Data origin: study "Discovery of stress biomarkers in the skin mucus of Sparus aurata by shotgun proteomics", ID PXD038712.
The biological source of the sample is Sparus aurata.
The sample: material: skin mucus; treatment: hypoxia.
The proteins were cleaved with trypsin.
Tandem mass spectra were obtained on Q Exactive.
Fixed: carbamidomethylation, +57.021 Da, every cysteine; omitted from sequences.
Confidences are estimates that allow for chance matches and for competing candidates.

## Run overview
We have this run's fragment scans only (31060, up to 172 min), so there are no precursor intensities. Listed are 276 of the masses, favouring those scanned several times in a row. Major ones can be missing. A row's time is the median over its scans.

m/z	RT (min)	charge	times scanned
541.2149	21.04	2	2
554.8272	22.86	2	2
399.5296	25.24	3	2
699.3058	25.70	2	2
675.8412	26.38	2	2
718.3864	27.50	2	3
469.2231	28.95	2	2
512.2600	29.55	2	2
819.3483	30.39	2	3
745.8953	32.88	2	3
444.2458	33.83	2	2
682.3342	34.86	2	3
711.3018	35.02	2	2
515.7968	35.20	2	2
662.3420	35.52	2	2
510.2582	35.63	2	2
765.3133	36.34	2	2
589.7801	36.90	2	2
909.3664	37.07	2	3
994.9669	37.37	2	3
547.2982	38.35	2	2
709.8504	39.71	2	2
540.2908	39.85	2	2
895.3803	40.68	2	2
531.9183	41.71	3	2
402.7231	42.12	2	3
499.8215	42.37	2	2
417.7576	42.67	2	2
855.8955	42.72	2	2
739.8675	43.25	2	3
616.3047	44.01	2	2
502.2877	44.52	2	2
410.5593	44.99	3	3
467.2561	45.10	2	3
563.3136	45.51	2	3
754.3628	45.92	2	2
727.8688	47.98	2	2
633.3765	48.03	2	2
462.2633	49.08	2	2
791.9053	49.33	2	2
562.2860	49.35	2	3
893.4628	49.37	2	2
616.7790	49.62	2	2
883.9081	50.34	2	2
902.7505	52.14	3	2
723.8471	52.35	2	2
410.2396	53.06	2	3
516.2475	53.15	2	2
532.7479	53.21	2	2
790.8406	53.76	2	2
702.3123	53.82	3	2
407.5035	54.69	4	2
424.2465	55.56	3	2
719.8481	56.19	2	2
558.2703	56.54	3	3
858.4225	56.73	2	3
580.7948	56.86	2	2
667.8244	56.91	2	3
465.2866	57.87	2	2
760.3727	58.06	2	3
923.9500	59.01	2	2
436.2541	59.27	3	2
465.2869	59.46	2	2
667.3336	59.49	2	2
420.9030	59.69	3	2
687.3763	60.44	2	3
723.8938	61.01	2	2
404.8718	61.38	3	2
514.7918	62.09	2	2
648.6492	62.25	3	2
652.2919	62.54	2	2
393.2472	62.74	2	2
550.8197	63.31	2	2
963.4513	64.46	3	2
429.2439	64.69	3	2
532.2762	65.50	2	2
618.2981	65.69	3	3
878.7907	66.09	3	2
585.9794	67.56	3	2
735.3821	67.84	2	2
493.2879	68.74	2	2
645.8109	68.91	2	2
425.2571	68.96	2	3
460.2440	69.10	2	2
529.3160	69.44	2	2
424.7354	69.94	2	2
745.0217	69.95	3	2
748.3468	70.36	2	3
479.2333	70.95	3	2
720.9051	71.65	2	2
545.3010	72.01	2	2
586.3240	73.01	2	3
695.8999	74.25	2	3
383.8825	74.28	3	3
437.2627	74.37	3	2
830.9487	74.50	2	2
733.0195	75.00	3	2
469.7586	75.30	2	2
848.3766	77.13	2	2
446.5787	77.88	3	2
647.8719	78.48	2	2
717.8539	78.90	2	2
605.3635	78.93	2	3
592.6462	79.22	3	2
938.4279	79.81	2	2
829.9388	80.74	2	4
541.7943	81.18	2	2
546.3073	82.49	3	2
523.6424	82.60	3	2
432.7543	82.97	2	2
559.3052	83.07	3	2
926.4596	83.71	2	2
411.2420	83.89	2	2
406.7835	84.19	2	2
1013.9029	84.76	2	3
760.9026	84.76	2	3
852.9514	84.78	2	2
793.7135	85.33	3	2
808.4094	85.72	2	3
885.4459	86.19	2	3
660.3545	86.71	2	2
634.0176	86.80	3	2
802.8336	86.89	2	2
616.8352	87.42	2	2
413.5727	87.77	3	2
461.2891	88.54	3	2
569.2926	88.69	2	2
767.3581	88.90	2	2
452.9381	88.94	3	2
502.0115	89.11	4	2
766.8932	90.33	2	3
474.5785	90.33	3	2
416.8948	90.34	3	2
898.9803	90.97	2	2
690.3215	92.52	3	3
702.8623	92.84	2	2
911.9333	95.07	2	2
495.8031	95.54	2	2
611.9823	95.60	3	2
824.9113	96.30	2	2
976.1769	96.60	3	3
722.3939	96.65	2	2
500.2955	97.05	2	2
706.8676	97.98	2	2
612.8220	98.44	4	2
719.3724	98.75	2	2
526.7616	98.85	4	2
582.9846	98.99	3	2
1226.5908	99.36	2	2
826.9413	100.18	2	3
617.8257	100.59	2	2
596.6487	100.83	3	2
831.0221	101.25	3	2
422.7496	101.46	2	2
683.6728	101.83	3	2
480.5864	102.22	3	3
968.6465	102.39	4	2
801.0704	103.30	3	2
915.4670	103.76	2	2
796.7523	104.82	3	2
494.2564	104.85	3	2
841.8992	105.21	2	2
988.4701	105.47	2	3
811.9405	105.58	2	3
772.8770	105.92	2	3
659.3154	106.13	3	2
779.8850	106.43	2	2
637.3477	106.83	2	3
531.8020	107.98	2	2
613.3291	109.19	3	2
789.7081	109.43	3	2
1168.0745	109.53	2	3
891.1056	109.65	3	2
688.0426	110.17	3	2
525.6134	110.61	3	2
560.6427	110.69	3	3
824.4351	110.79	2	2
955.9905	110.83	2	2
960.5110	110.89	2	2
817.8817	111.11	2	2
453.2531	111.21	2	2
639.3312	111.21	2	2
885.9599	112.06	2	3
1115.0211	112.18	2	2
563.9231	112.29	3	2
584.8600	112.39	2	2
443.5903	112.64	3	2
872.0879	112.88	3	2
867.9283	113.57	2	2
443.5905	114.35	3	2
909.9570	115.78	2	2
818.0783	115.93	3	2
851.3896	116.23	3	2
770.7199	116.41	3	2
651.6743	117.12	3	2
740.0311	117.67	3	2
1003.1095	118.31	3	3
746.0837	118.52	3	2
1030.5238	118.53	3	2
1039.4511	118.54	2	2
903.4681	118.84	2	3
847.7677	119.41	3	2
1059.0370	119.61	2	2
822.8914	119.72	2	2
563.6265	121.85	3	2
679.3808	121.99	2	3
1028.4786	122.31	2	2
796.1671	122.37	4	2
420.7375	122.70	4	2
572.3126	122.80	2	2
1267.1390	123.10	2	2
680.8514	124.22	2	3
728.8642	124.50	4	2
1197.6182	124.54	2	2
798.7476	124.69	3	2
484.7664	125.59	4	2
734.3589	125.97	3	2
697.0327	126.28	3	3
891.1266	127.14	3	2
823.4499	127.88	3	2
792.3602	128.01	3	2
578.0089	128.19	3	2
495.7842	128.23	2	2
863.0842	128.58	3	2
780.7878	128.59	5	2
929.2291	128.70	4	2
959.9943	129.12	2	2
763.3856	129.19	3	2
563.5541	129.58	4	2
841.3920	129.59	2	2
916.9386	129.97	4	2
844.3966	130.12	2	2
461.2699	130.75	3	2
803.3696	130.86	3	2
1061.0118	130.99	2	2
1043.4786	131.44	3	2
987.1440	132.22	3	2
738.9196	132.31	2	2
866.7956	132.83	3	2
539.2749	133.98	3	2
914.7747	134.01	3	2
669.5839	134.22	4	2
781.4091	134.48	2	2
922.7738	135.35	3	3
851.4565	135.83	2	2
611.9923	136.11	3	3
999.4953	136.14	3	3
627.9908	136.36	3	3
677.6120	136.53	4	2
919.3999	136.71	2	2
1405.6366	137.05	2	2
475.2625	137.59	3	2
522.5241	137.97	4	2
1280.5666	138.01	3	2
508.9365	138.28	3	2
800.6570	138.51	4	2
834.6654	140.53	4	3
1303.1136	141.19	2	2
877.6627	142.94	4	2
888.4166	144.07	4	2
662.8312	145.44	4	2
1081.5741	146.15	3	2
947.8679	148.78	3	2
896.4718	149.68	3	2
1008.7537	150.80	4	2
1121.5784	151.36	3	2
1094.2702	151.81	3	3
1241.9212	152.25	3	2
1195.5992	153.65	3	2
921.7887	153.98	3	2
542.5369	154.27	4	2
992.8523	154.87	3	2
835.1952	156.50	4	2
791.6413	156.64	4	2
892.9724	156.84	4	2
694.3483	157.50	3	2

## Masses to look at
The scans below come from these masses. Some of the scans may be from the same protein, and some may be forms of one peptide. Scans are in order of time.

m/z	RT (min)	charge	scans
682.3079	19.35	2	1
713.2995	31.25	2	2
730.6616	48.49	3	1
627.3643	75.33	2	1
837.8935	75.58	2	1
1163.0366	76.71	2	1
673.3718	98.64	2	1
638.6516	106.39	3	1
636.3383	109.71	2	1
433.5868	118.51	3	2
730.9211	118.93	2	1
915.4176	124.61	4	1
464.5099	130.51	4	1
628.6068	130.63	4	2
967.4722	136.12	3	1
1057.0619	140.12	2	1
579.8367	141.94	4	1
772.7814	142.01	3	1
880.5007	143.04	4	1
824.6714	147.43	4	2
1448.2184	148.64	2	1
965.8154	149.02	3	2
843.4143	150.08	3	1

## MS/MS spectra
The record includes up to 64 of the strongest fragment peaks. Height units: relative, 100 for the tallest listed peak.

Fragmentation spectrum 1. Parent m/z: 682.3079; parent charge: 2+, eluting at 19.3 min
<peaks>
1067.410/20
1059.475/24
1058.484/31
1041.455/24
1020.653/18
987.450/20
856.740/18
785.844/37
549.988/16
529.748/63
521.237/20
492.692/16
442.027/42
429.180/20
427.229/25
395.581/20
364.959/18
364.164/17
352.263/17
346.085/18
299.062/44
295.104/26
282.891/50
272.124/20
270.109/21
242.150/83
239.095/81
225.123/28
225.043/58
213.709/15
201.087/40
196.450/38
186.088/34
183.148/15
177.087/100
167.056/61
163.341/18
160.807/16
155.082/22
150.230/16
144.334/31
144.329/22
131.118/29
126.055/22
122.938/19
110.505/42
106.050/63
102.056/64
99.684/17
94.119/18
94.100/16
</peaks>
Proposed sequence: LQGQTNSGSNAEAS
Assignment confidence: 90%
Alternative assignments: none in contention
From: Protein S100-A16-like (si:ch211-105c13.3, A0A671XBP9)
Matched peaks: 102.056 -> immonium E; 106.050 -> y1; 177.087 -> y2; 225.123 -> b2-NH3; 242.150 -> b2; 272.124 -> int AEA; 427.229 -> b4; 987.450 -> b10; 1041.455 -> b11-NH3; 1058.484 -> b11

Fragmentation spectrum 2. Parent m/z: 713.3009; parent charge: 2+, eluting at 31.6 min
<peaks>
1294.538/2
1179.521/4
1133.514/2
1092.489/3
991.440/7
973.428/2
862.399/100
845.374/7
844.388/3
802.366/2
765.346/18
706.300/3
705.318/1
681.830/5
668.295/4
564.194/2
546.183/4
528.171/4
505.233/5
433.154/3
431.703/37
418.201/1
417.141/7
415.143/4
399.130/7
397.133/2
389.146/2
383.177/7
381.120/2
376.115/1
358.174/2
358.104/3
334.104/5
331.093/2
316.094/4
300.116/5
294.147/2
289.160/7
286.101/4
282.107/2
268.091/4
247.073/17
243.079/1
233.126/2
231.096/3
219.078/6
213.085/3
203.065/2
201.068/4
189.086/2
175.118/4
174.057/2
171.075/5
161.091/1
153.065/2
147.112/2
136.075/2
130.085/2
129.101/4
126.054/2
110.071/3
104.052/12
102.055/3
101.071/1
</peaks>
Proposed sequence: MDSTEPPYSENR
Assignment confidence: 99%
Alternative assignments: none in contention
From: Elongation factor 1-alpha (LOC115578801, A0A671YTW0)
Matched peaks: 102.055 -> immonium E; 104.052 -> immonium M; 136.075 -> immonium Y; 161.091 -> int ST-CO; 171.075 -> int ST-H2O; 175.118 -> y1; 189.086 -> int ST; 203.065 -> int DS; 213.085 -> int TE-H2O; 219.078 -> a2; 231.096 -> int TE; 247.073 -> b2; 289.160 -> y2; 316.094 -> b3-H2O; 334.104 -> b3; 358.174 -> int PPY; 383.177 -> y6(2+); 417.141 -> b4-H2O; 418.201 -> y3; 431.703 -> y7(2+); 433.154 -> int DSTE; 505.233 -> y4; 546.183 -> b5-H2O; 564.194 -> b5; 668.295 -> y5; 765.346 -> y6; 844.388 -> y7-H2O; 845.374 -> y7-NH3; 862.399 -> y7; 973.428 -> y8-H2O; 991.440 -> y8; 1092.489 -> y9; 1179.521 -> y10; 1294.538 -> y11

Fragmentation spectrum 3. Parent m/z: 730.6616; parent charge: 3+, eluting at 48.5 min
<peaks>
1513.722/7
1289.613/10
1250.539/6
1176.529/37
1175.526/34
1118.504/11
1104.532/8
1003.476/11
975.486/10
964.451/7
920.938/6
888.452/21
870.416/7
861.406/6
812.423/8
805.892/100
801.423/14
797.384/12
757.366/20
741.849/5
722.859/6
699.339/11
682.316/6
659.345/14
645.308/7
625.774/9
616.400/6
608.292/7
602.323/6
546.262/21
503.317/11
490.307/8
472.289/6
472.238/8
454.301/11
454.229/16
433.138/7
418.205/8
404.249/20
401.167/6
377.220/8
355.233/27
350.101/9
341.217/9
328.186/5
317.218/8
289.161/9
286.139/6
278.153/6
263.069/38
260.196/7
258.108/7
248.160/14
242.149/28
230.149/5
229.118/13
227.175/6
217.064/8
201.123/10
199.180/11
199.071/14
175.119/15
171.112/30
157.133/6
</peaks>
Proposed sequence: M(ox)DSTEPPYSENRYNEITK
Assignment confidence: 90%
Alternative assignments: none in contention
From: Elongation factor 1-alpha (LOC115578801, A0A671YTW0)
Matched peaks: 199.071 -> b2-CH4SO; 230.149 -> y2-H2O; 248.160 -> y2; 263.069 -> b2; 350.101 -> b3; 433.138 -> b4-H2O; 757.366 -> y12(2+); 797.384 -> y13-NH3(2+); 805.892 -> y13(2+); 861.406 -> y14-H2O(2+); 870.416 -> y14(2+); 920.938 -> y15(2+); 964.451 -> y16(2+); 1513.722 -> y12

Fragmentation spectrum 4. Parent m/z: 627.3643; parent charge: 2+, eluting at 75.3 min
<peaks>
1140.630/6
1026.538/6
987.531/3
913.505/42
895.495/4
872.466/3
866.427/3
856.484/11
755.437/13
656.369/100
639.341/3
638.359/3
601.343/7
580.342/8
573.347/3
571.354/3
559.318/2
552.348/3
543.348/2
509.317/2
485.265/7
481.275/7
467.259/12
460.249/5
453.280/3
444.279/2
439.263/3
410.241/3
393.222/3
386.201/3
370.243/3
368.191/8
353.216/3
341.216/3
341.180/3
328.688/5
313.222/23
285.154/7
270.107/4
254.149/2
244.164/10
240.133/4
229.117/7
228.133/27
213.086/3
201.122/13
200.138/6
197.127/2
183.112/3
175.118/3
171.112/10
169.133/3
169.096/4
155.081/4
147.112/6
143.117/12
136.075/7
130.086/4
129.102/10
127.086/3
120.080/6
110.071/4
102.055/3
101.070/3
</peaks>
Proposed sequence: IGGIGTVPVGRVE
Assignment confidence: 99%
Alternative assignments: none in contention
From: Elongation factor 1-alpha (LOC115578801, A0A671YTW0)
Matched peaks: 102.055 -> immonium E; 143.117 -> a2; 169.133 -> int VP-CO; 171.112 -> b2; 183.112 -> int TV-H2O; 197.127 -> int VP; 200.138 -> a3; 201.122 -> int TV; 228.133 -> b3; 229.117 -> y2-H2O; 254.149 -> int PVG; 285.154 -> int GGIG; 313.222 -> a4; 328.688 -> y6(2+); 341.216 -> b4; 353.216 -> int VPVG; 386.201 -> y3-NH3; 460.249 -> y4; 481.275 -> b6-H2O; 509.317 -> int PVGRV; 559.318 -> y5; 580.342 -> b7-H2O; 638.359 -> y6-H2O; 639.341 -> y6-NH3; 656.369 -> y6; 755.437 -> y7; 856.484 -> y8; 895.495 -> y9-H2O; 913.505 -> y9; 1140.630 -> y12

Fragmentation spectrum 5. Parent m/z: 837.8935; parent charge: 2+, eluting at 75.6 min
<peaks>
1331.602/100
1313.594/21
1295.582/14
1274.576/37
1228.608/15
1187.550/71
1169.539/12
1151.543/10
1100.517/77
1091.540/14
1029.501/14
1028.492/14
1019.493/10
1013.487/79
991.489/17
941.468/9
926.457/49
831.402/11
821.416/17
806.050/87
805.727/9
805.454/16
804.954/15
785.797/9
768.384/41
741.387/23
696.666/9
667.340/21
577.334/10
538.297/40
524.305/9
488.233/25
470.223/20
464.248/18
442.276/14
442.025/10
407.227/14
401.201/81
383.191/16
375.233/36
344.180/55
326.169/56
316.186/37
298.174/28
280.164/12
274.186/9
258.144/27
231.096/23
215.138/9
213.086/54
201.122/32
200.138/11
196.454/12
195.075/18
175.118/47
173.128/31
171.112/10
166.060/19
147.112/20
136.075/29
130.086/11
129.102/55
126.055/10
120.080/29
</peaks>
Proposed sequence: (ac)-TSLGSSSSSATEYTVR
Assignment confidence: 99%
Alternative assignments: none in contention
From: Transcription initiation factor IIF subunit alpha (GTF2F1, A0A671UUG0)
Matched peaks: 136.075 -> immonium Y; 171.112 -> int LG; 173.128 -> int SL-CO; 175.118 -> y1; 201.122 -> int SL; 213.086 -> b2-H2O; 231.096 -> b2; 258.144 -> int SLG; 274.186 -> y2; 316.186 -> a3; 326.169 -> b3-H2O; 344.180 -> b3; 375.233 -> y3; 383.191 -> b4-H2O; 401.201 -> b4; 470.223 -> b5-H2O; 488.233 -> b5; 538.297 -> y4; 667.340 -> y5; 768.384 -> y6; 821.416 -> y7-H2O; 926.457 -> y8; 1013.487 -> y9; 1100.517 -> y10; 1169.539 -> y11-H2O; 1187.550 -> y11; 1274.576 -> y12; 1313.594 -> y13-H2O; 1331.602 -> y13

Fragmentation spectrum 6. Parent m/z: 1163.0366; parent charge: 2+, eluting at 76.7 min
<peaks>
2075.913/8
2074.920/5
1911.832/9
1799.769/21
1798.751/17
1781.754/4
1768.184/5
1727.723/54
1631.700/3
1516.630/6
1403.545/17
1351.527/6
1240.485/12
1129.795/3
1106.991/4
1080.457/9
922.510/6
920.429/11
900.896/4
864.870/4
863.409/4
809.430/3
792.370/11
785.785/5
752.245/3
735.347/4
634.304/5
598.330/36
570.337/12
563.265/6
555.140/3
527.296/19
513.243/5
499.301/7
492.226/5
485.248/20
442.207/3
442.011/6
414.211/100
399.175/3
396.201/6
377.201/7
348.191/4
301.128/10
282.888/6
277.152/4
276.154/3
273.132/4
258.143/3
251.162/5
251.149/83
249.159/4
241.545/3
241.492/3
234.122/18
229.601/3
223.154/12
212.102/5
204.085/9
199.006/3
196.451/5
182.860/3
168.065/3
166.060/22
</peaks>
Proposed sequence: IHYIAPNIYCCGAGTAADTEK
Assignment confidence: 99%
Alternative assignments: none in contention
From: Proteasome subunit beta (LOC115579010, A0A671XE49)
Matched peaks: 212.102 -> int PN; 223.154 -> a2; 249.159 -> int YI-CO; 251.149 -> b2; 258.143 -> y2-H2O; 273.132 -> int HY-CO; 276.154 -> y2; 277.152 -> int YI; 301.128 -> int HY; 348.191 -> int YIA; 377.201 -> y3; 396.201 -> b3-H2O; 414.211 -> b3; 485.248 -> int HYIA; 492.226 -> y4; 499.301 -> a4; 527.296 -> b4; 563.265 -> y5; 570.337 -> a5; 598.330 -> b5; 634.304 -> y6; 735.347 -> y7; 792.370 -> y8; 809.430 -> b7; 863.409 -> y9; 920.429 -> y10; 922.510 -> b8; 1080.457 -> y11; 1240.485 -> y12; 1403.545 -> y13; 1516.630 -> y14; 1727.723 -> y16; 1781.754 -> y17-NH3; 1798.751 -> y17; 1799.769 -> y17 isotope; 1911.832 -> y18; 2074.920 -> y19; 2075.913 -> y19 isotope

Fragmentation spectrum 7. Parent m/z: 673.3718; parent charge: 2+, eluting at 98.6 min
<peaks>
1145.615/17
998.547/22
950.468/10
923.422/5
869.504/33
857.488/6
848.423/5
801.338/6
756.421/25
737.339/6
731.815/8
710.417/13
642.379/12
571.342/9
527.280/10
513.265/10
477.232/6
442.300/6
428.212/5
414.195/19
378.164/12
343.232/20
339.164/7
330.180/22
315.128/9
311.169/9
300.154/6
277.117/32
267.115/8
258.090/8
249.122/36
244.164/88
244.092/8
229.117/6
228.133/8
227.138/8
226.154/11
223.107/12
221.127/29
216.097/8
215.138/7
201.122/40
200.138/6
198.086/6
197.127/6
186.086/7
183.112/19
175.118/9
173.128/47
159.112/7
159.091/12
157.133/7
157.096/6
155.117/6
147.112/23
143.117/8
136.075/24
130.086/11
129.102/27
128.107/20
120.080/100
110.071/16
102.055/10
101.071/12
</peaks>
Proposed sequence: VTFELNAEVVPK
Assignment confidence: 99%
Alternative assignments: none in contention
From: Peptidyl-prolyl cis-trans isomerase (PPIF, A0A671XFE4)
Matched peaks: 102.055 -> immonium E; 120.080 -> immonium F; 129.102 -> y1-H2O; 130.086 -> y1-NH3; 147.112 -> y1; 173.128 -> a2; 183.112 -> b2-H2O; 186.086 -> int NA; 197.127 -> int VP; 200.138 -> int LN-CO; 201.122 -> b2; 221.127 -> int TF-CO; 226.154 -> y2-H2O; 227.138 -> y2-NH3; 228.133 -> int LN; 229.117 -> int EV; 244.164 -> y2; 249.122 -> int TF; 277.117 -> int FE; 300.154 -> int AEV; 315.128 -> int NAE; 330.180 -> b3-H2O; 343.232 -> y3; 378.164 -> int TFE; 414.195 -> int NAEV; 428.212 -> int ELNA; 442.300 -> y4; 477.232 -> b4; 571.342 -> y5; 642.379 -> y6; 756.421 -> y7; 869.504 -> y8; 998.547 -> y9; 1145.615 -> y10

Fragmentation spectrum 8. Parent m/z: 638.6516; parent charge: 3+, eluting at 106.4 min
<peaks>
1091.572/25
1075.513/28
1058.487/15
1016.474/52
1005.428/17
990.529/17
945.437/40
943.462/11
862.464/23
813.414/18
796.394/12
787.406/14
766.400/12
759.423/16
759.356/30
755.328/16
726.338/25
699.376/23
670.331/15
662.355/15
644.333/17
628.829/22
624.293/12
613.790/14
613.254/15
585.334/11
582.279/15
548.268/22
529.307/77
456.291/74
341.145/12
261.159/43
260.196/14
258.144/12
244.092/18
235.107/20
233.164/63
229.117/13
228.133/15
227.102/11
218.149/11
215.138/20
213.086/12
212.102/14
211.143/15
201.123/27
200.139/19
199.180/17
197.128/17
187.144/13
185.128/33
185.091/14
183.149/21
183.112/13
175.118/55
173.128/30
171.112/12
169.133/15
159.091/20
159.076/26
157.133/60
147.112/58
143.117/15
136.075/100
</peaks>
Proposed sequence: SPNEANLIDFNNEPLAR
Assignment confidence: 99%
Alternative assignments: none in contention
From: Protein transport protein sec16 (SEC16A, A0A671XI42)
Matched peaks: 175.118 -> y1; 185.091 -> b2; 456.291 -> y4; 585.334 -> y5; 613.254 -> b6; 699.376 -> y6; 726.338 -> b7; 796.394 -> y7-NH3; 813.414 -> y7; 943.462 -> y8-NH3; 1058.487 -> y9-NH3; 1075.513 -> y9

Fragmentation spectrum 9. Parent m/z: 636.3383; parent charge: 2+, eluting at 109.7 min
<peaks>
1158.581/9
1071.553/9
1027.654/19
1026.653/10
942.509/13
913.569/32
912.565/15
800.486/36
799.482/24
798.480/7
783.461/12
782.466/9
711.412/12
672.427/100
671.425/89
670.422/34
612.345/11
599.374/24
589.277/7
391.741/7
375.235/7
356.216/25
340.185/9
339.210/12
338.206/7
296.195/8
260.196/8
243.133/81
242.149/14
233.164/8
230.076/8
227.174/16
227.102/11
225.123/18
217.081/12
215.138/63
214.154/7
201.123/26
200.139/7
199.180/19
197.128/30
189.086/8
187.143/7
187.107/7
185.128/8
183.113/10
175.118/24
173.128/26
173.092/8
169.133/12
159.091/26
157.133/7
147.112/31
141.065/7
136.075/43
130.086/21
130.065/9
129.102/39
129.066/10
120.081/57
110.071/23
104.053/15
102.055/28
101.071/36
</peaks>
Proposed sequence: LSEDDLPEILK
Assignment confidence: 90%
Alternative assignments: none in contention
From: SH3-domain binding protein 1 (sh3bp1, A0A671UQA9)
Matched peaks: 102.055 -> immonium E; 129.102 -> y1-H2O; 130.086 -> y1-NH3; 147.112 -> y1; 173.128 -> a2; 183.113 -> b2-H2O; 201.123 -> b2; 260.196 -> y2; 599.374 -> y5; 942.509 -> y8; 1071.553 -> y9; 1158.581 -> y10

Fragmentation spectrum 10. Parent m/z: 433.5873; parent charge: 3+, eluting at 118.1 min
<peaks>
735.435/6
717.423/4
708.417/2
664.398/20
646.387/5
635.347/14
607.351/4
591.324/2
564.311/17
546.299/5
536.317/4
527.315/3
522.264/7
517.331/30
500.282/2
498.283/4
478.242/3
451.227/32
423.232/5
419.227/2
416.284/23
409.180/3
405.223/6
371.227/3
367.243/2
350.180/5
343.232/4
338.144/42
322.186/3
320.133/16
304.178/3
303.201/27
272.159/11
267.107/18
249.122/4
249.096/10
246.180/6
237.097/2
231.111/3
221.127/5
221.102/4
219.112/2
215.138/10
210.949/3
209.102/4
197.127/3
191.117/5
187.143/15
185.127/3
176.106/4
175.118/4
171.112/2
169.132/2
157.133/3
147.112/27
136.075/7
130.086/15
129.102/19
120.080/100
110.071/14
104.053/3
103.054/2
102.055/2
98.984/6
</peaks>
Proposed sequence: EHALLAFTLGVK
Assignment confidence: 99%
Alternative assignments: none in contention
From: Elongation factor 1-alpha (LOC115578801, A0A671YTW0)
Matched peaks: 102.055 -> a1; 110.071 -> immonium H; 120.080 -> immonium F; 129.102 -> y1-H2O; 130.086 -> y1-NH3; 147.112 -> y1; 157.133 -> int AL-CO; 171.112 -> int LG; 185.127 -> int AL; 187.143 -> int TL-CO; 191.117 -> int AF-CO; 197.127 -> int TL-H2O; 209.102 -> int HA; 215.138 -> int TL; 219.112 -> int AF; 221.127 -> int FT-CO; 231.111 -> int FT-H2O; 246.180 -> y2; 249.096 -> b2-H2O; 249.122 -> int FT; 267.107 -> b2; 272.159 -> int TLG; 303.201 -> y3; 320.133 -> b3-H2O; 322.186 -> int HAL; 338.144 -> b3; 371.227 -> int TLGV; 416.284 -> y4; 419.227 -> int FTLG; 423.232 -> a4; 451.227 -> b4; 517.331 -> y5; 536.317 -> a5; 546.299 -> b5-H2O; 564.311 -> b5; 607.351 -> a6; 635.347 -> b6; 646.387 -> y6-H2O; 664.398 -> y6; 717.423 -> y7-H2O; 735.435 -> y7

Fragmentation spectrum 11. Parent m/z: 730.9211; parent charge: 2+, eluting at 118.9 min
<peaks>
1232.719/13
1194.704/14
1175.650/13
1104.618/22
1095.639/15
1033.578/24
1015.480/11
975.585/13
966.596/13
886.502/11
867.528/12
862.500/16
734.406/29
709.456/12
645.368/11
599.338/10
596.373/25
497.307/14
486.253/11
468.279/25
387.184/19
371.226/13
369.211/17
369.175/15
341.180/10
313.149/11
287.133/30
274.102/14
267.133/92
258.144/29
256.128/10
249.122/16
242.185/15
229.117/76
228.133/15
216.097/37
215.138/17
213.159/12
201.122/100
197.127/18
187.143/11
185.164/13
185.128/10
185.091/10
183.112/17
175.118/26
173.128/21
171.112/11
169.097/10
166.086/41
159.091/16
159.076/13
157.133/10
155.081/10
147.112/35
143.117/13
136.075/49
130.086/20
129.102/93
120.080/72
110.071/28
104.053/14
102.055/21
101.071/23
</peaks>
Proposed sequence: VETGVLKPGTLVTF
Assignment confidence: 99%
Alternative assignments: none in contention
From: Elongation factor 1-alpha (LOC115578801, A0A671YTW0)
Matched peaks: 102.055 -> immonium E; 120.080 -> immonium F; 166.086 -> y1; 201.122 -> a2; 229.117 -> b2; 249.122 -> y2-H2O; 256.128 -> int PGT; 258.144 -> int TGV; 267.133 -> y2; 369.175 -> b4-H2O; 369.211 -> int PGTL; 371.226 -> int TGVL; 387.184 -> b4; 468.279 -> int PGTLV; 486.253 -> b5; 599.338 -> b6; 734.406 -> y7; 862.500 -> y8; 975.585 -> y9; 1095.639 -> b11; 1194.704 -> b12; 1232.719 -> y12

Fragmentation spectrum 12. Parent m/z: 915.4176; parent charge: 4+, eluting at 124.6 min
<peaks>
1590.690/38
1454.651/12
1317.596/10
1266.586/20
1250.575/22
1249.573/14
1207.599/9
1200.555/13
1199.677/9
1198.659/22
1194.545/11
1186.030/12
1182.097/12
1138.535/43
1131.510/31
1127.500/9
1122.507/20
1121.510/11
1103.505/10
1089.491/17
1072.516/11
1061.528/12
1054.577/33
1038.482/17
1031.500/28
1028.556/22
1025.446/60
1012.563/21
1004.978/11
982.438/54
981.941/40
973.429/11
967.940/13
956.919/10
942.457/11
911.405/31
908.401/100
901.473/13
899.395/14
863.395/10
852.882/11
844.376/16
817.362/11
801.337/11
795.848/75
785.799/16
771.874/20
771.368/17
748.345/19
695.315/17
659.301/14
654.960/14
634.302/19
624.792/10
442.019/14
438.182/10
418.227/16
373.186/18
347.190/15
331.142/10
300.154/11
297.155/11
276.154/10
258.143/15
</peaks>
Proposed sequence: ACVENGAHHIDISGEPQFLEGMQLNYNSEAAEK
Assignment confidence: 99%
Alternative assignments: none in contention
From: Saccharopine dehydrogenase-like oxidoreductase (SCCPDH, A0A671UW85)
Matched peaks: 258.143 -> y2-H2O; 276.154 -> y2; 300.154 -> int LEG; 331.142 -> b3; 347.190 -> y3; 373.186 -> int PQF; 418.227 -> y4; 624.792 -> y11-H2O(2+); 634.302 -> y6; 654.960 -> b18(3+); 659.301 -> b12(2+); 748.345 -> y7; 795.848 -> b15(2+); 844.376 -> b16(2+); 899.395 -> b17-H2O(2+); 908.401 -> b17(2+); 911.405 -> y8; 973.429 -> b18-NH3(2+); 981.941 -> b18(2+); 982.438 -> b18(2+) isotope; 1025.446 -> y9; 1038.482 -> b19(2+); 1089.491 -> b10; 1121.510 -> y10-NH3; 1122.507 -> b21-H2O(2+); 1131.510 -> b21(2+); 1138.535 -> y10; 1249.573 -> y11-NH3; 1266.586 -> y11; 1317.596 -> b12; 1454.651 -> y13; 1590.690 -> b15

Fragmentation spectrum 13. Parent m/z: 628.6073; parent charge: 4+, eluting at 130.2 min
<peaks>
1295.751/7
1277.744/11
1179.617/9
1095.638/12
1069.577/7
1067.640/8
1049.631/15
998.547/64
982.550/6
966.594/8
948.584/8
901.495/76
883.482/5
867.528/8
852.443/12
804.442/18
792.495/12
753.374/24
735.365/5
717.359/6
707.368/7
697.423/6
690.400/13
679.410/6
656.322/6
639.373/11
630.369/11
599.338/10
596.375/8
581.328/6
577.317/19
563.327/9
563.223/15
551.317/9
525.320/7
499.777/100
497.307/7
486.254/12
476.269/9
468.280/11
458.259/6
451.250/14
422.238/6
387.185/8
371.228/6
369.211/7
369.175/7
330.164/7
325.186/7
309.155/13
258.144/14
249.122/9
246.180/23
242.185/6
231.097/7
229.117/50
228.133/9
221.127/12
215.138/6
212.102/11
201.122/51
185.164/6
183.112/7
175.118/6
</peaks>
Relative to scan 11, the neutral mass is about 1050.57 Da heavier. Recurring here: scan 11's b2, b4, b5, b6 and b11.
Proposed sequence: VETGVLKPGTLVTFAPPNLTTEVK
Assignment confidence: 99%
Alternative assignments: none in contention
From: Elongation factor 1-alpha (LOC115578801, A0A671YTW0)
Matched peaks: 201.122 -> a2; 212.102 -> int PN; 215.138 -> int TL; 221.127 -> int TF-CO; 228.133 -> int NL; 229.117 -> b2; 231.097 -> int ET; 242.185 -> int LK; 246.180 -> y2; 249.122 -> int TF; 258.144 -> int TGV; 309.155 -> int PPN; 325.186 -> int PNL; 330.164 -> b3; 369.175 -> b4-H2O; 369.211 -> int PGTL; 371.228 -> int TGVL; 387.185 -> b4; 422.238 -> int PPNL; 451.250 -> y8(2+); 458.259 -> y4-H2O; 468.280 -> int PGTLV; 476.269 -> y4; 486.254 -> b5; 499.777 -> y9(2+); 577.317 -> y5; 581.328 -> b6-H2O; 599.338 -> b6; 639.373 -> b13-H2O(2+); 656.322 -> int PNLTTE; 690.400 -> y6; 804.442 -> y7; 883.482 -> y8-H2O; 901.495 -> y8; 982.550 -> b10; 998.547 -> y9; 1067.640 -> a11; 1069.577 -> y10; 1095.638 -> b11; 1277.744 -> b13-H2O; 1295.751 -> b13

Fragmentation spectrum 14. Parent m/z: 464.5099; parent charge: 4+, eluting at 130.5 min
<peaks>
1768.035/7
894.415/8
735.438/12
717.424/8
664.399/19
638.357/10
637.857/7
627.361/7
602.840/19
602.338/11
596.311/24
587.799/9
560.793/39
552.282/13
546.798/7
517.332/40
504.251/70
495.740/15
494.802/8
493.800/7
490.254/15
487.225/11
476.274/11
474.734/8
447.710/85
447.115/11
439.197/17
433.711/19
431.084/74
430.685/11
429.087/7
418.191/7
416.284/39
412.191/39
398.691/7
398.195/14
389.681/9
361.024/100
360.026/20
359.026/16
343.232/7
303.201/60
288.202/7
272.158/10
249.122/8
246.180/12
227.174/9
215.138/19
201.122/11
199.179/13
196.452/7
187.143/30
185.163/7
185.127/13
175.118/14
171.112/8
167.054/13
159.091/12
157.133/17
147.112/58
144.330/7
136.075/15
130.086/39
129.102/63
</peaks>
Relative to scan 10, this peptide measures about 556.27 Da heavier. Recurring here: scan 10's y1, y2, y3, y4, y5, y6 and y7. Shifted by that mass: that scan's b3 to 894.415 (b8 here).
Proposed sequence: NGQTREHALLAFTLGVK
Assignment confidence: 99%
Alternative assignments: none in contention
From: Elongation factor 1-alpha (LOC115578801, A0A671YTW0)
Matched peaks: 129.102 -> y1-H2O; 130.086 -> y1-NH3; 147.112 -> y1; 157.133 -> int AL-CO; 171.112 -> int LG; 185.127 -> int AL; 187.143 -> int TL-CO; 199.179 -> int LL-CO; 215.138 -> int TL; 227.174 -> int LL; 246.180 -> y2; 249.122 -> int FT; 272.158 -> int TLG; 303.201 -> y3; 412.191 -> b7(2+); 416.284 -> y4; 439.197 -> b8-NH3(2+); 447.710 -> b8(2+); 495.740 -> b9-NH3(2+); 504.251 -> b9(2+); 517.332 -> y5; 552.282 -> b10-NH3(2+); 560.793 -> b10(2+); 587.799 -> b11-NH3(2+); 596.311 -> b11(2+); 664.399 -> y6; 717.424 -> y7-H2O; 735.438 -> y7; 894.415 -> b8

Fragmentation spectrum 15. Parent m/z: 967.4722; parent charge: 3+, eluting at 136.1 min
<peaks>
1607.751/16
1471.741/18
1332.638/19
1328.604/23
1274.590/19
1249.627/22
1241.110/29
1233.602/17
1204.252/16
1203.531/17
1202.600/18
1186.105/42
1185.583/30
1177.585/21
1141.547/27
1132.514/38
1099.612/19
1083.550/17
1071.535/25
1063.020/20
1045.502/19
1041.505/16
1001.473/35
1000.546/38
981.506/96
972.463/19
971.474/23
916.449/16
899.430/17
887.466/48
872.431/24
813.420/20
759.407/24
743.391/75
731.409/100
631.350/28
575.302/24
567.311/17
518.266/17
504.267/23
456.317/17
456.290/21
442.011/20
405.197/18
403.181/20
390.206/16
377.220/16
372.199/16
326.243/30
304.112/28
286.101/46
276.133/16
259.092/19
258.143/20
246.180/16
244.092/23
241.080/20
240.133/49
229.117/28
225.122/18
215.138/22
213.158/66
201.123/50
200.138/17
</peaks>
Proposed sequence: SSEVQDLQDEVAKENEVLQQLQSQR
Assignment confidence: 90%
Alternative assignments: none in contention
From: Epidermal growth factor receptor pathway substrate 15 (EPS15, A0A671VFY9)
Matched peaks: 286.101 -> b3-H2O; 304.112 -> b3; 372.199 -> y3-H2O; 390.206 -> y3; 403.181 -> b4; 518.266 -> y4; 631.350 -> y5; 759.407 -> y6; 887.466 -> y7; 1000.546 -> y8; 1063.020 -> y18-NH3(2+); 1071.535 -> y18(2+); 1099.612 -> y9; 1185.583 -> y20(2+); 1241.110 -> y21-NH3(2+); 1249.627 -> y21(2+); 1471.741 -> y12

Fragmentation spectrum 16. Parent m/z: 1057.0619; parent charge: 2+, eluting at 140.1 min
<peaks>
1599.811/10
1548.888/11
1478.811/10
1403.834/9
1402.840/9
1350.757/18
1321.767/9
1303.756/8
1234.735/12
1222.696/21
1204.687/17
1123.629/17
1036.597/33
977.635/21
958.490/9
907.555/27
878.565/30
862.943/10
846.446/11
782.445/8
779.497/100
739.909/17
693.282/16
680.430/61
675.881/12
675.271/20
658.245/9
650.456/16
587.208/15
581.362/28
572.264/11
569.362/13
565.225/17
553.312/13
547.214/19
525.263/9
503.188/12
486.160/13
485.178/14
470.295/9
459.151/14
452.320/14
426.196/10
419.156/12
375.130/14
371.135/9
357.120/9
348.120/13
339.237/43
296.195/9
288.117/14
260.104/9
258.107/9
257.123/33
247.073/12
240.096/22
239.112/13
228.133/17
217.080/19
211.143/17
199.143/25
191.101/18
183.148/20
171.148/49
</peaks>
Proposed sequence: VVPLKLEVVQESVQQMDTA
Assignment confidence: 99%
Alternative assignments: none in contention
From: Proteasome subunit beta (LOC115579010, A0A671XE49)
Matched peaks: 171.148 -> a2; 191.101 -> y2; 199.143 -> b2; 288.117 -> y3-H2O; 296.195 -> b3; 339.237 -> int PLK; 348.120 -> int MDT; 375.130 -> int QMD; 419.156 -> y4-H2O; 452.320 -> int PLKL; 470.295 -> int KLEV; 503.188 -> int QQMD; 547.214 -> y5-H2O; 565.225 -> y5; 581.362 -> int PLKLE; 650.456 -> b6; 675.271 -> y6-H2O; 680.430 -> int PLKLEV; 693.282 -> y6; 779.497 -> b7; 878.565 -> b8; 977.635 -> b9; 1234.735 -> b11; 1303.756 -> b12-H2O; 1321.767 -> b12; 1548.888 -> b14

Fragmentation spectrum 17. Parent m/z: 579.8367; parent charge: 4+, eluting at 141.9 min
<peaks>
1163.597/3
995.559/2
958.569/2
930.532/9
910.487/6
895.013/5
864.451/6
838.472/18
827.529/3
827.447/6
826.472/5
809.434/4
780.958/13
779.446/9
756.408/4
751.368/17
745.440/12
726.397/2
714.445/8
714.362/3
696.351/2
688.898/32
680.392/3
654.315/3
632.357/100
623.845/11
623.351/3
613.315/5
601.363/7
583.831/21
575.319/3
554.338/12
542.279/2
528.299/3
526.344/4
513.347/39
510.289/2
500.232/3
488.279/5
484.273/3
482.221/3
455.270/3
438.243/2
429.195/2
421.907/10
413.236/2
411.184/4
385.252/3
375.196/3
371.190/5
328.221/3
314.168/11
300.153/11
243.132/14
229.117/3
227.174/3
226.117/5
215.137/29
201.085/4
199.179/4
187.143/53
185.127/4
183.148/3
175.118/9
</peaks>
Proposed sequence: TLLEALDAILPPSRPTDKPLR
Assignment confidence: 99%
Alternative assignments: none in contention
From: Elongation factor 1-alpha (LOC115578801, A0A671YTW0)
Matched peaks: 175.118 -> y1; 185.127 -> int AL; 187.143 -> a2; 199.179 -> int LL-CO; 201.085 -> int EA; 215.137 -> b2; 227.174 -> int LL; 229.117 -> int LD; 243.132 -> int LE; 300.153 -> int ALD; 314.168 -> int LEA; 328.221 -> b3; 371.190 -> int ALDA; 385.252 -> y3; 413.236 -> int LDAI; 421.907 -> y11(3+); 429.195 -> int EALD; 438.243 -> int PPSR; 510.289 -> b5-H2O; 513.347 -> y4; 528.299 -> b5; 575.319 -> y10-NH3(2+); 583.831 -> y10(2+); 623.351 -> y11-H2O(2+); 623.845 -> y11-NH3(2+); 632.357 -> y11(2+); 654.315 -> int PSRPTD; 680.392 -> y12-NH3(2+); 688.898 -> y12(2+); 745.440 -> y13(2+); 756.408 -> b7; 780.958 -> y14(2+); 809.434 -> b8-H2O; 826.472 -> y7; 827.447 -> b8; 838.472 -> y15(2+); 895.013 -> y16(2+); 930.532 -> y17(2+)

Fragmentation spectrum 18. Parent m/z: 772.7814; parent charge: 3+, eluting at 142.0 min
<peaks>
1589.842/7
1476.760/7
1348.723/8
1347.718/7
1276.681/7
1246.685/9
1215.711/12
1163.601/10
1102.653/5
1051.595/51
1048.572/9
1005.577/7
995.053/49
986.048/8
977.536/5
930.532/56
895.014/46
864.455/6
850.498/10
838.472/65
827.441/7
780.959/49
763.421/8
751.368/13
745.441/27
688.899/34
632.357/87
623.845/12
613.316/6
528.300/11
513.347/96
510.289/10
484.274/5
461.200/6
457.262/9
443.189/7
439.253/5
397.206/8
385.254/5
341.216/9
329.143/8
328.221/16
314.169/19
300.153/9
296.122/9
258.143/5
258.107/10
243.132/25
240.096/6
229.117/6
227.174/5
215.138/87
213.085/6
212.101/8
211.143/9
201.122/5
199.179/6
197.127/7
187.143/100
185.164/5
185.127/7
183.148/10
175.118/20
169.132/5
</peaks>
Same neutral mass as scan 17, in a different charge state and at about the same time. Shared peaks include scan 17's y4, y11(2+), y12(2+), y13(2+), y14(2+), y15(2+), y16(2+) and y17(2+).
Proposed sequence: TLLEALDAILPPSRPTDKPLR
Assignment confidence: 99%
Alternative assignments: none in contention
From: Elongation factor 1-alpha (LOC115578801, A0A671YTW0)
Matched peaks: 175.118 -> y1; 183.148 -> int LP-CO; 185.127 -> int AL; 187.143 -> a2; 197.127 -> b2-H2O; 199.179 -> int LL-CO; 201.122 -> int LD-CO; 211.143 -> int LP; 215.138 -> b2; 227.174 -> int LL; 229.117 -> int LD; 243.132 -> int LE; 300.153 -> int ALD; 314.169 -> int LEA; 328.221 -> b3; 385.254 -> y3; 439.253 -> b4-H2O; 457.262 -> b4; 510.289 -> b5-H2O; 513.347 -> y4; 528.300 -> b5; 623.845 -> y11-NH3(2+); 632.357 -> y11(2+); 688.899 -> y12(2+); 745.441 -> y13(2+); 780.959 -> y14(2+); 827.441 -> b8; 838.472 -> y15(2+); 895.014 -> y16(2+); 930.532 -> y17(2+); 986.048 -> y18-H2O(2+); 995.053 -> y18(2+); 1051.595 -> y19(2+); 1246.685 -> y11-NH3

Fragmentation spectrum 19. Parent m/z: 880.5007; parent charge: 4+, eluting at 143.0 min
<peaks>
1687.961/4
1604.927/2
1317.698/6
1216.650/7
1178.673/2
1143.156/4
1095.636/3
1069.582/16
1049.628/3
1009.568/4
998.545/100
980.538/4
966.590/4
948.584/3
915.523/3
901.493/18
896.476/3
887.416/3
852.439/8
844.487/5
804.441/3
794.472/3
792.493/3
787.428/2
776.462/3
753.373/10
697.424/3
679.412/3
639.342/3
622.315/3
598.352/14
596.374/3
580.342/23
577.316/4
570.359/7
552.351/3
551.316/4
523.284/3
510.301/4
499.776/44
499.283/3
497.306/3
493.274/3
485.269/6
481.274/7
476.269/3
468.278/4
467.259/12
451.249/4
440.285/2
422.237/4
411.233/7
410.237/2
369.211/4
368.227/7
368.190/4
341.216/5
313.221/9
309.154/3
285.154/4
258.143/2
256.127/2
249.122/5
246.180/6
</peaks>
Proposed sequence: IGGIGTVPVGR(cit)VETGVLKPGTLVTFAPPNLTTEVK
Assignment confidence: 40%
Alternative assignments: something unlisted (confidence 60%)
From: Elongation factor 1-alpha (LOC115578801, A0A671YTW0), if the peptide is right
Matched peaks: 246.180 -> y2; 249.122 -> int TF; 256.127 -> int PGT; 258.143 -> int GTV; 285.154 -> int GGIG; 309.154 -> int PPN; 313.221 -> a4; 341.216 -> b4; 369.211 -> int PGTL; 411.233 -> int PVGR(cit); 422.237 -> int PPNL; 451.249 -> y8(2+); 468.278 -> int PGTLV; 476.269 -> y4; 481.274 -> b6-H2O; 499.283 -> b6; 499.776 -> y9(2+); 510.301 -> int PVGR(cit)V; 523.284 -> int PPNLT; 570.359 -> a7; 577.316 -> y5; 580.342 -> b7-H2O; 598.352 -> b7; 639.342 -> int PVGR(cit)VE; 776.462 -> b9-H2O; 794.472 -> b9; 804.441 -> y7; 901.493 -> y8; 980.538 -> y9-H2O; 998.545 -> y9; 1069.582 -> y10; 1143.156 -> b24-H2O(2+); 1216.650 -> y11; 1317.698 -> y12

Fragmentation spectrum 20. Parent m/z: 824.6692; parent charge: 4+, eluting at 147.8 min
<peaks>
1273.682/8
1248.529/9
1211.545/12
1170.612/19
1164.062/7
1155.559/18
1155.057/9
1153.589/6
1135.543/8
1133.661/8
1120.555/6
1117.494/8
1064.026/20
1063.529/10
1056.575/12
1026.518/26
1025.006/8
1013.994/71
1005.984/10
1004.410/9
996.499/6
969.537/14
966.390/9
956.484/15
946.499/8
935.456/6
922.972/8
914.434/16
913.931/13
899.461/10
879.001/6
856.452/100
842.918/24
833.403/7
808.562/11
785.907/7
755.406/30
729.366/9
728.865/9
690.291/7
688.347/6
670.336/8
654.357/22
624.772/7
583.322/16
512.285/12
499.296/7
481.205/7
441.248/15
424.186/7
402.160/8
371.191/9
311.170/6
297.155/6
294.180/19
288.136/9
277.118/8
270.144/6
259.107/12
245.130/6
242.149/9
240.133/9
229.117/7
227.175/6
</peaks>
Proposed sequence: SLSTEGLKPMFHQLDINDVNSITTAAAFFK
Assignment confidence: 99%
Alternative assignments: none in contention
From: carbonyl reductase (NADPH) (K7P680)
Matched peaks: 229.117 -> int LD; 242.149 -> int QL; 270.144 -> b3-H2O; 294.180 -> y2; 371.191 -> b4-H2O; 441.248 -> y3; 512.285 -> y4; 583.322 -> y5; 654.357 -> y6; 670.336 -> b7-H2O; 688.347 -> b7; 728.865 -> b13(2+); 729.366 -> b13(2+) isotope; 755.406 -> y7; 842.918 -> b15(2+); 856.452 -> y8; 899.461 -> b16(2+); 956.484 -> b17(2+); 969.537 -> y9; 1013.994 -> b18(2+); 1026.518 -> b10-H2O; 1056.575 -> y10; 1063.529 -> b19(2+); 1064.026 -> b19(2+) isotope; 1120.555 -> b20(2+); 1153.589 -> y11-NH3; 1155.057 -> b21-H2O(2+); 1155.559 -> b21-NH3(2+); 1164.062 -> b21(2+); 1170.612 -> y11

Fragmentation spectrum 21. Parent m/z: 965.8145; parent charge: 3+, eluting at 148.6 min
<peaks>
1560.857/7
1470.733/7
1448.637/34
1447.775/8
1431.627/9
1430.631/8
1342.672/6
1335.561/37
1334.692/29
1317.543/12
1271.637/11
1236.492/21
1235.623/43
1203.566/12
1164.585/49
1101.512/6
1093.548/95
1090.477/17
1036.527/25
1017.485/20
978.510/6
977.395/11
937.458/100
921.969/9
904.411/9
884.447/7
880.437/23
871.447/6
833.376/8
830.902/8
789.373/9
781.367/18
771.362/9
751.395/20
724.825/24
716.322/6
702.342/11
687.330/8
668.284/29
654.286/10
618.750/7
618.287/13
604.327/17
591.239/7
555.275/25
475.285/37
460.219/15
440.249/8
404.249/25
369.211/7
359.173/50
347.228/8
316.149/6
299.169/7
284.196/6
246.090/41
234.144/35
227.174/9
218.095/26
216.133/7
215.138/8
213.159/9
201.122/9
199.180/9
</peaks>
Proposed sequence: NMITGTSQADCGVLIVAAGVGEFEAGISK
Assignment confidence: 99%
Alternative assignments: none in contention
From: Elongation factor 1-alpha (LOC115578801, A0A671YTW0)
Matched peaks: 199.180 -> int LI-CO; 201.122 -> int IS; 213.159 -> int VL; 215.138 -> int IT; 216.133 -> y2-H2O; 218.095 -> a2; 227.174 -> int LI; 234.144 -> y2; 246.090 -> b2; 284.196 -> int IVA; 299.169 -> int VAAG; 347.228 -> y3; 359.173 -> b3; 404.249 -> y4; 460.219 -> b4; 475.285 -> y5; 604.327 -> y6; 618.287 -> b6; 751.395 -> y7; 833.376 -> b8; 880.437 -> y8; 904.411 -> b9; 937.458 -> y9; 1036.527 -> y10; 1093.548 -> y11; 1164.585 -> y12; 1235.623 -> y13; 1236.492 -> b12; 1317.543 -> b13-H2O; 1334.692 -> y14; 1335.561 -> b13; 1430.631 -> b14-H2O; 1431.627 -> b14-NH3; 1447.775 -> y15; 1448.637 -> b14; 1560.857 -> y16

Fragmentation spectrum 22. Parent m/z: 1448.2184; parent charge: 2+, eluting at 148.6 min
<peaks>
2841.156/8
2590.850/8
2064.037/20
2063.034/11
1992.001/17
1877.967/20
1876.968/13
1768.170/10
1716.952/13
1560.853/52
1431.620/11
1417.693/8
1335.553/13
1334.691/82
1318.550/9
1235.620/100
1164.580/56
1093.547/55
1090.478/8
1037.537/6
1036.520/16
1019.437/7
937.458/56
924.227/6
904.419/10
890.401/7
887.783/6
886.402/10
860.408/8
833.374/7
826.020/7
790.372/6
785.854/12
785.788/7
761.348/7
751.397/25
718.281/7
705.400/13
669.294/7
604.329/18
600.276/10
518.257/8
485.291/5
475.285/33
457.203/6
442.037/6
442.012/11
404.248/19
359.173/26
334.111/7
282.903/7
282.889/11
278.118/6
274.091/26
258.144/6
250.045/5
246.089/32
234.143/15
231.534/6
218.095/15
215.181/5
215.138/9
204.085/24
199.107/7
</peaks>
The same neutral mass as scan 21, at another charge and at about the same time. Shared peaks include scan 21's y7, y9, y10, y11, y12, y13, y14 and y16.
Proposed sequence: NMITGTSQADCGVLIVAAGVGEFEAGISK
Assignment confidence: 99%
Alternative assignments: none in contention
From: Elongation factor 1-alpha (LOC115578801, A0A671YTW0)
Matched peaks: 215.138 -> int IT; 218.095 -> a2; 234.143 -> y2; 246.089 -> b2; 258.144 -> int GIS; 359.173 -> b3; 404.248 -> y4; 475.285 -> y5; 600.276 -> b6-H2O; 604.329 -> y6; 751.397 -> y7; 833.374 -> b8; 886.402 -> b9-H2O; 904.419 -> b9; 937.458 -> y9; 1019.437 -> b10; 1036.520 -> y10; 1093.547 -> y11; 1164.580 -> y12; 1235.620 -> y13; 1334.691 -> y14; 1335.553 -> b13; 1431.620 -> b14-NH3; 1560.853 -> y16; 1716.952 -> y18; 1876.968 -> y19; 1877.967 -> y19 isotope; 1992.001 -> y20; 2063.034 -> y21; 2064.037 -> y21 isotope

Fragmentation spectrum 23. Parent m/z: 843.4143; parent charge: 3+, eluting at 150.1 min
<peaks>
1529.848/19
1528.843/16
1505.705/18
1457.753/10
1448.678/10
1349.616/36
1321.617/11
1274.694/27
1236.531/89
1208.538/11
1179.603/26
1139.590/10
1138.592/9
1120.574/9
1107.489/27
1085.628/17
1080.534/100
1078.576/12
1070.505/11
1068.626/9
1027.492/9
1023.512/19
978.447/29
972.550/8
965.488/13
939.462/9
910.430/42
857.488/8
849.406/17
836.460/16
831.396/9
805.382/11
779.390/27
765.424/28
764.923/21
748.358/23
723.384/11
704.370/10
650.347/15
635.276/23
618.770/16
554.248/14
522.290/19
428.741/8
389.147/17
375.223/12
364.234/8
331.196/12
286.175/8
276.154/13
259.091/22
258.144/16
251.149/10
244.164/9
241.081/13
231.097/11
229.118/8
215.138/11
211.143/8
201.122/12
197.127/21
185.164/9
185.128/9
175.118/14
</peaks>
Proposed sequence: FRSEDITEEELVGLMEQFVEK
Assignment confidence: 99%
Alternative assignments: none in contention
From: carbonyl reductase (NADPH) (K7P680)
Matched peaks: 197.127 -> int IT-H2O; 201.122 -> int DI-CO; 215.138 -> int IT; 229.118 -> int DI; 231.097 -> int TE; 241.081 -> int EE-H2O; 258.144 -> y2-H2O; 259.091 -> int EE; 276.154 -> y2; 375.223 -> y3; 389.147 -> int MEQ; 522.290 -> y4; 554.248 -> b9(2+); 618.770 -> b10(2+); 635.276 -> b5; 650.347 -> y5; 748.358 -> b6; 779.390 -> y6; 831.396 -> b7-H2O; 849.406 -> b7; 910.430 -> y7; 978.447 -> b8; 1023.512 -> y8; 1080.534 -> y9; 1107.489 -> b9; 1179.603 -> y10; 1208.538 -> a10; 1236.531 -> b10; 1321.617 -> a11; 1349.616 -> b11; 1448.678 -> b12; 1505.705 -> b13

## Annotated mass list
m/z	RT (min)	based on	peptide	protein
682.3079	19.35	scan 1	LQGQTNSGSNAEAS	si:ch211-105c13.3
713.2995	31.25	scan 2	MDSTEPPYSENR	Elongation factor 1-alpha (A0A671YTW0)
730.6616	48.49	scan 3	M(ox)DSTEPPYSENRYNEITK	Elongation factor 1-alpha (A0A671YTW0)
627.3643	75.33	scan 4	IGGIGTVPVGRVE	Elongation factor 1-alpha (A0A671YTW0)
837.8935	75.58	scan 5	(ac)-TSLGSSSSSATEYTVR	GTF2F1
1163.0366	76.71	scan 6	IHYIAPNIYCCGAGTAADTEK	Proteasome subunit beta (A0A671XE49)
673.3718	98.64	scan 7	VTFELNAEVVPK	PPIF
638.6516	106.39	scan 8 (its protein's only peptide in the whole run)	SPNEANLIDFNNEPLAR	SEC16A (rests on one peptide)
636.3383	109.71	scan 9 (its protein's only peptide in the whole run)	LSEDDLPEILK	sh3bp1 (rests on one peptide)
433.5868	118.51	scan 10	EHALLAFTLGVK	Elongation factor 1-alpha (A0A671YTW0)
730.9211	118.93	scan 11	VETGVLKPGTLVTF	Elongation factor 1-alpha (A0A671YTW0)
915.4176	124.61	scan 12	ACVENGAHHIDISGEPQFLEGMQLNYNSEAAEK	SCCPDH
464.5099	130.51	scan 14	NGQTREHALLAFTLGVK	Elongation factor 1-alpha (A0A671YTW0)
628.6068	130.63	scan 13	VETGVLKPGTLVTFAPPNLTTEVK	Elongation factor 1-alpha (A0A671YTW0)
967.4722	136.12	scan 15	SSEVQDLQDEVAKENEVLQQLQSQR	EPS15
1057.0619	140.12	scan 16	VVPLKLEVVQESVQQMDTA	Proteasome subunit beta (A0A671XE49)
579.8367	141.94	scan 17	TLLEALDAILPPSRPTDKPLR	Elongation factor 1-alpha (A0A671YTW0)
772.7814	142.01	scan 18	TLLEALDAILPPSRPTDKPLR	Elongation factor 1-alpha (A0A671YTW0)
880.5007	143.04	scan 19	IGGIGTVPVGR(cit)VETGVLKPGTLVTFAPPNLTTEVK (only a guess)	Elongation factor 1-alpha (A0A671YTW0), if the peptide is right
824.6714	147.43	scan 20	SLSTEGLKPMFHQLDINDVNSITTAAAFFK	carbonyl reductase (NADPH) (K7P680)
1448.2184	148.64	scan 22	NMITGTSQADCGVLIVAAGVGEFEAGISK	Elongation factor 1-alpha (A0A671YTW0)
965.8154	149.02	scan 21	NMITGTSQADCGVLIVAAGVGEFEAGISK	Elongation factor 1-alpha (A0A671YTW0)
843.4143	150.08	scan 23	FRSEDITEEELVGLMEQFVEK	carbonyl reductase (NADPH) (K7P680)

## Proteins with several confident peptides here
- Scans 2, 3, 4, 10, 11, 13, 14, 17, 18, 21 and 22: 9 peptides of Elongation factor 1-alpha (LOC115578801, A0A671YTW0). These scans cover residues 101-146, 155-172, 227-247 and 256-290 of its 462 residues. Scan 19 may belong here too.
- Scans 6 and 16: 2 peptides of Proteasome subunit beta (LOC115579010, A0A671XE49). These scans cover residues 75-95 and 257-275 of its 275 residues.
- Scans 20 and 23: 2 peptides of carbonyl reductase (NADPH) (K7P680). These scans cover residues 47-76 and 156-176 of its 275 residues.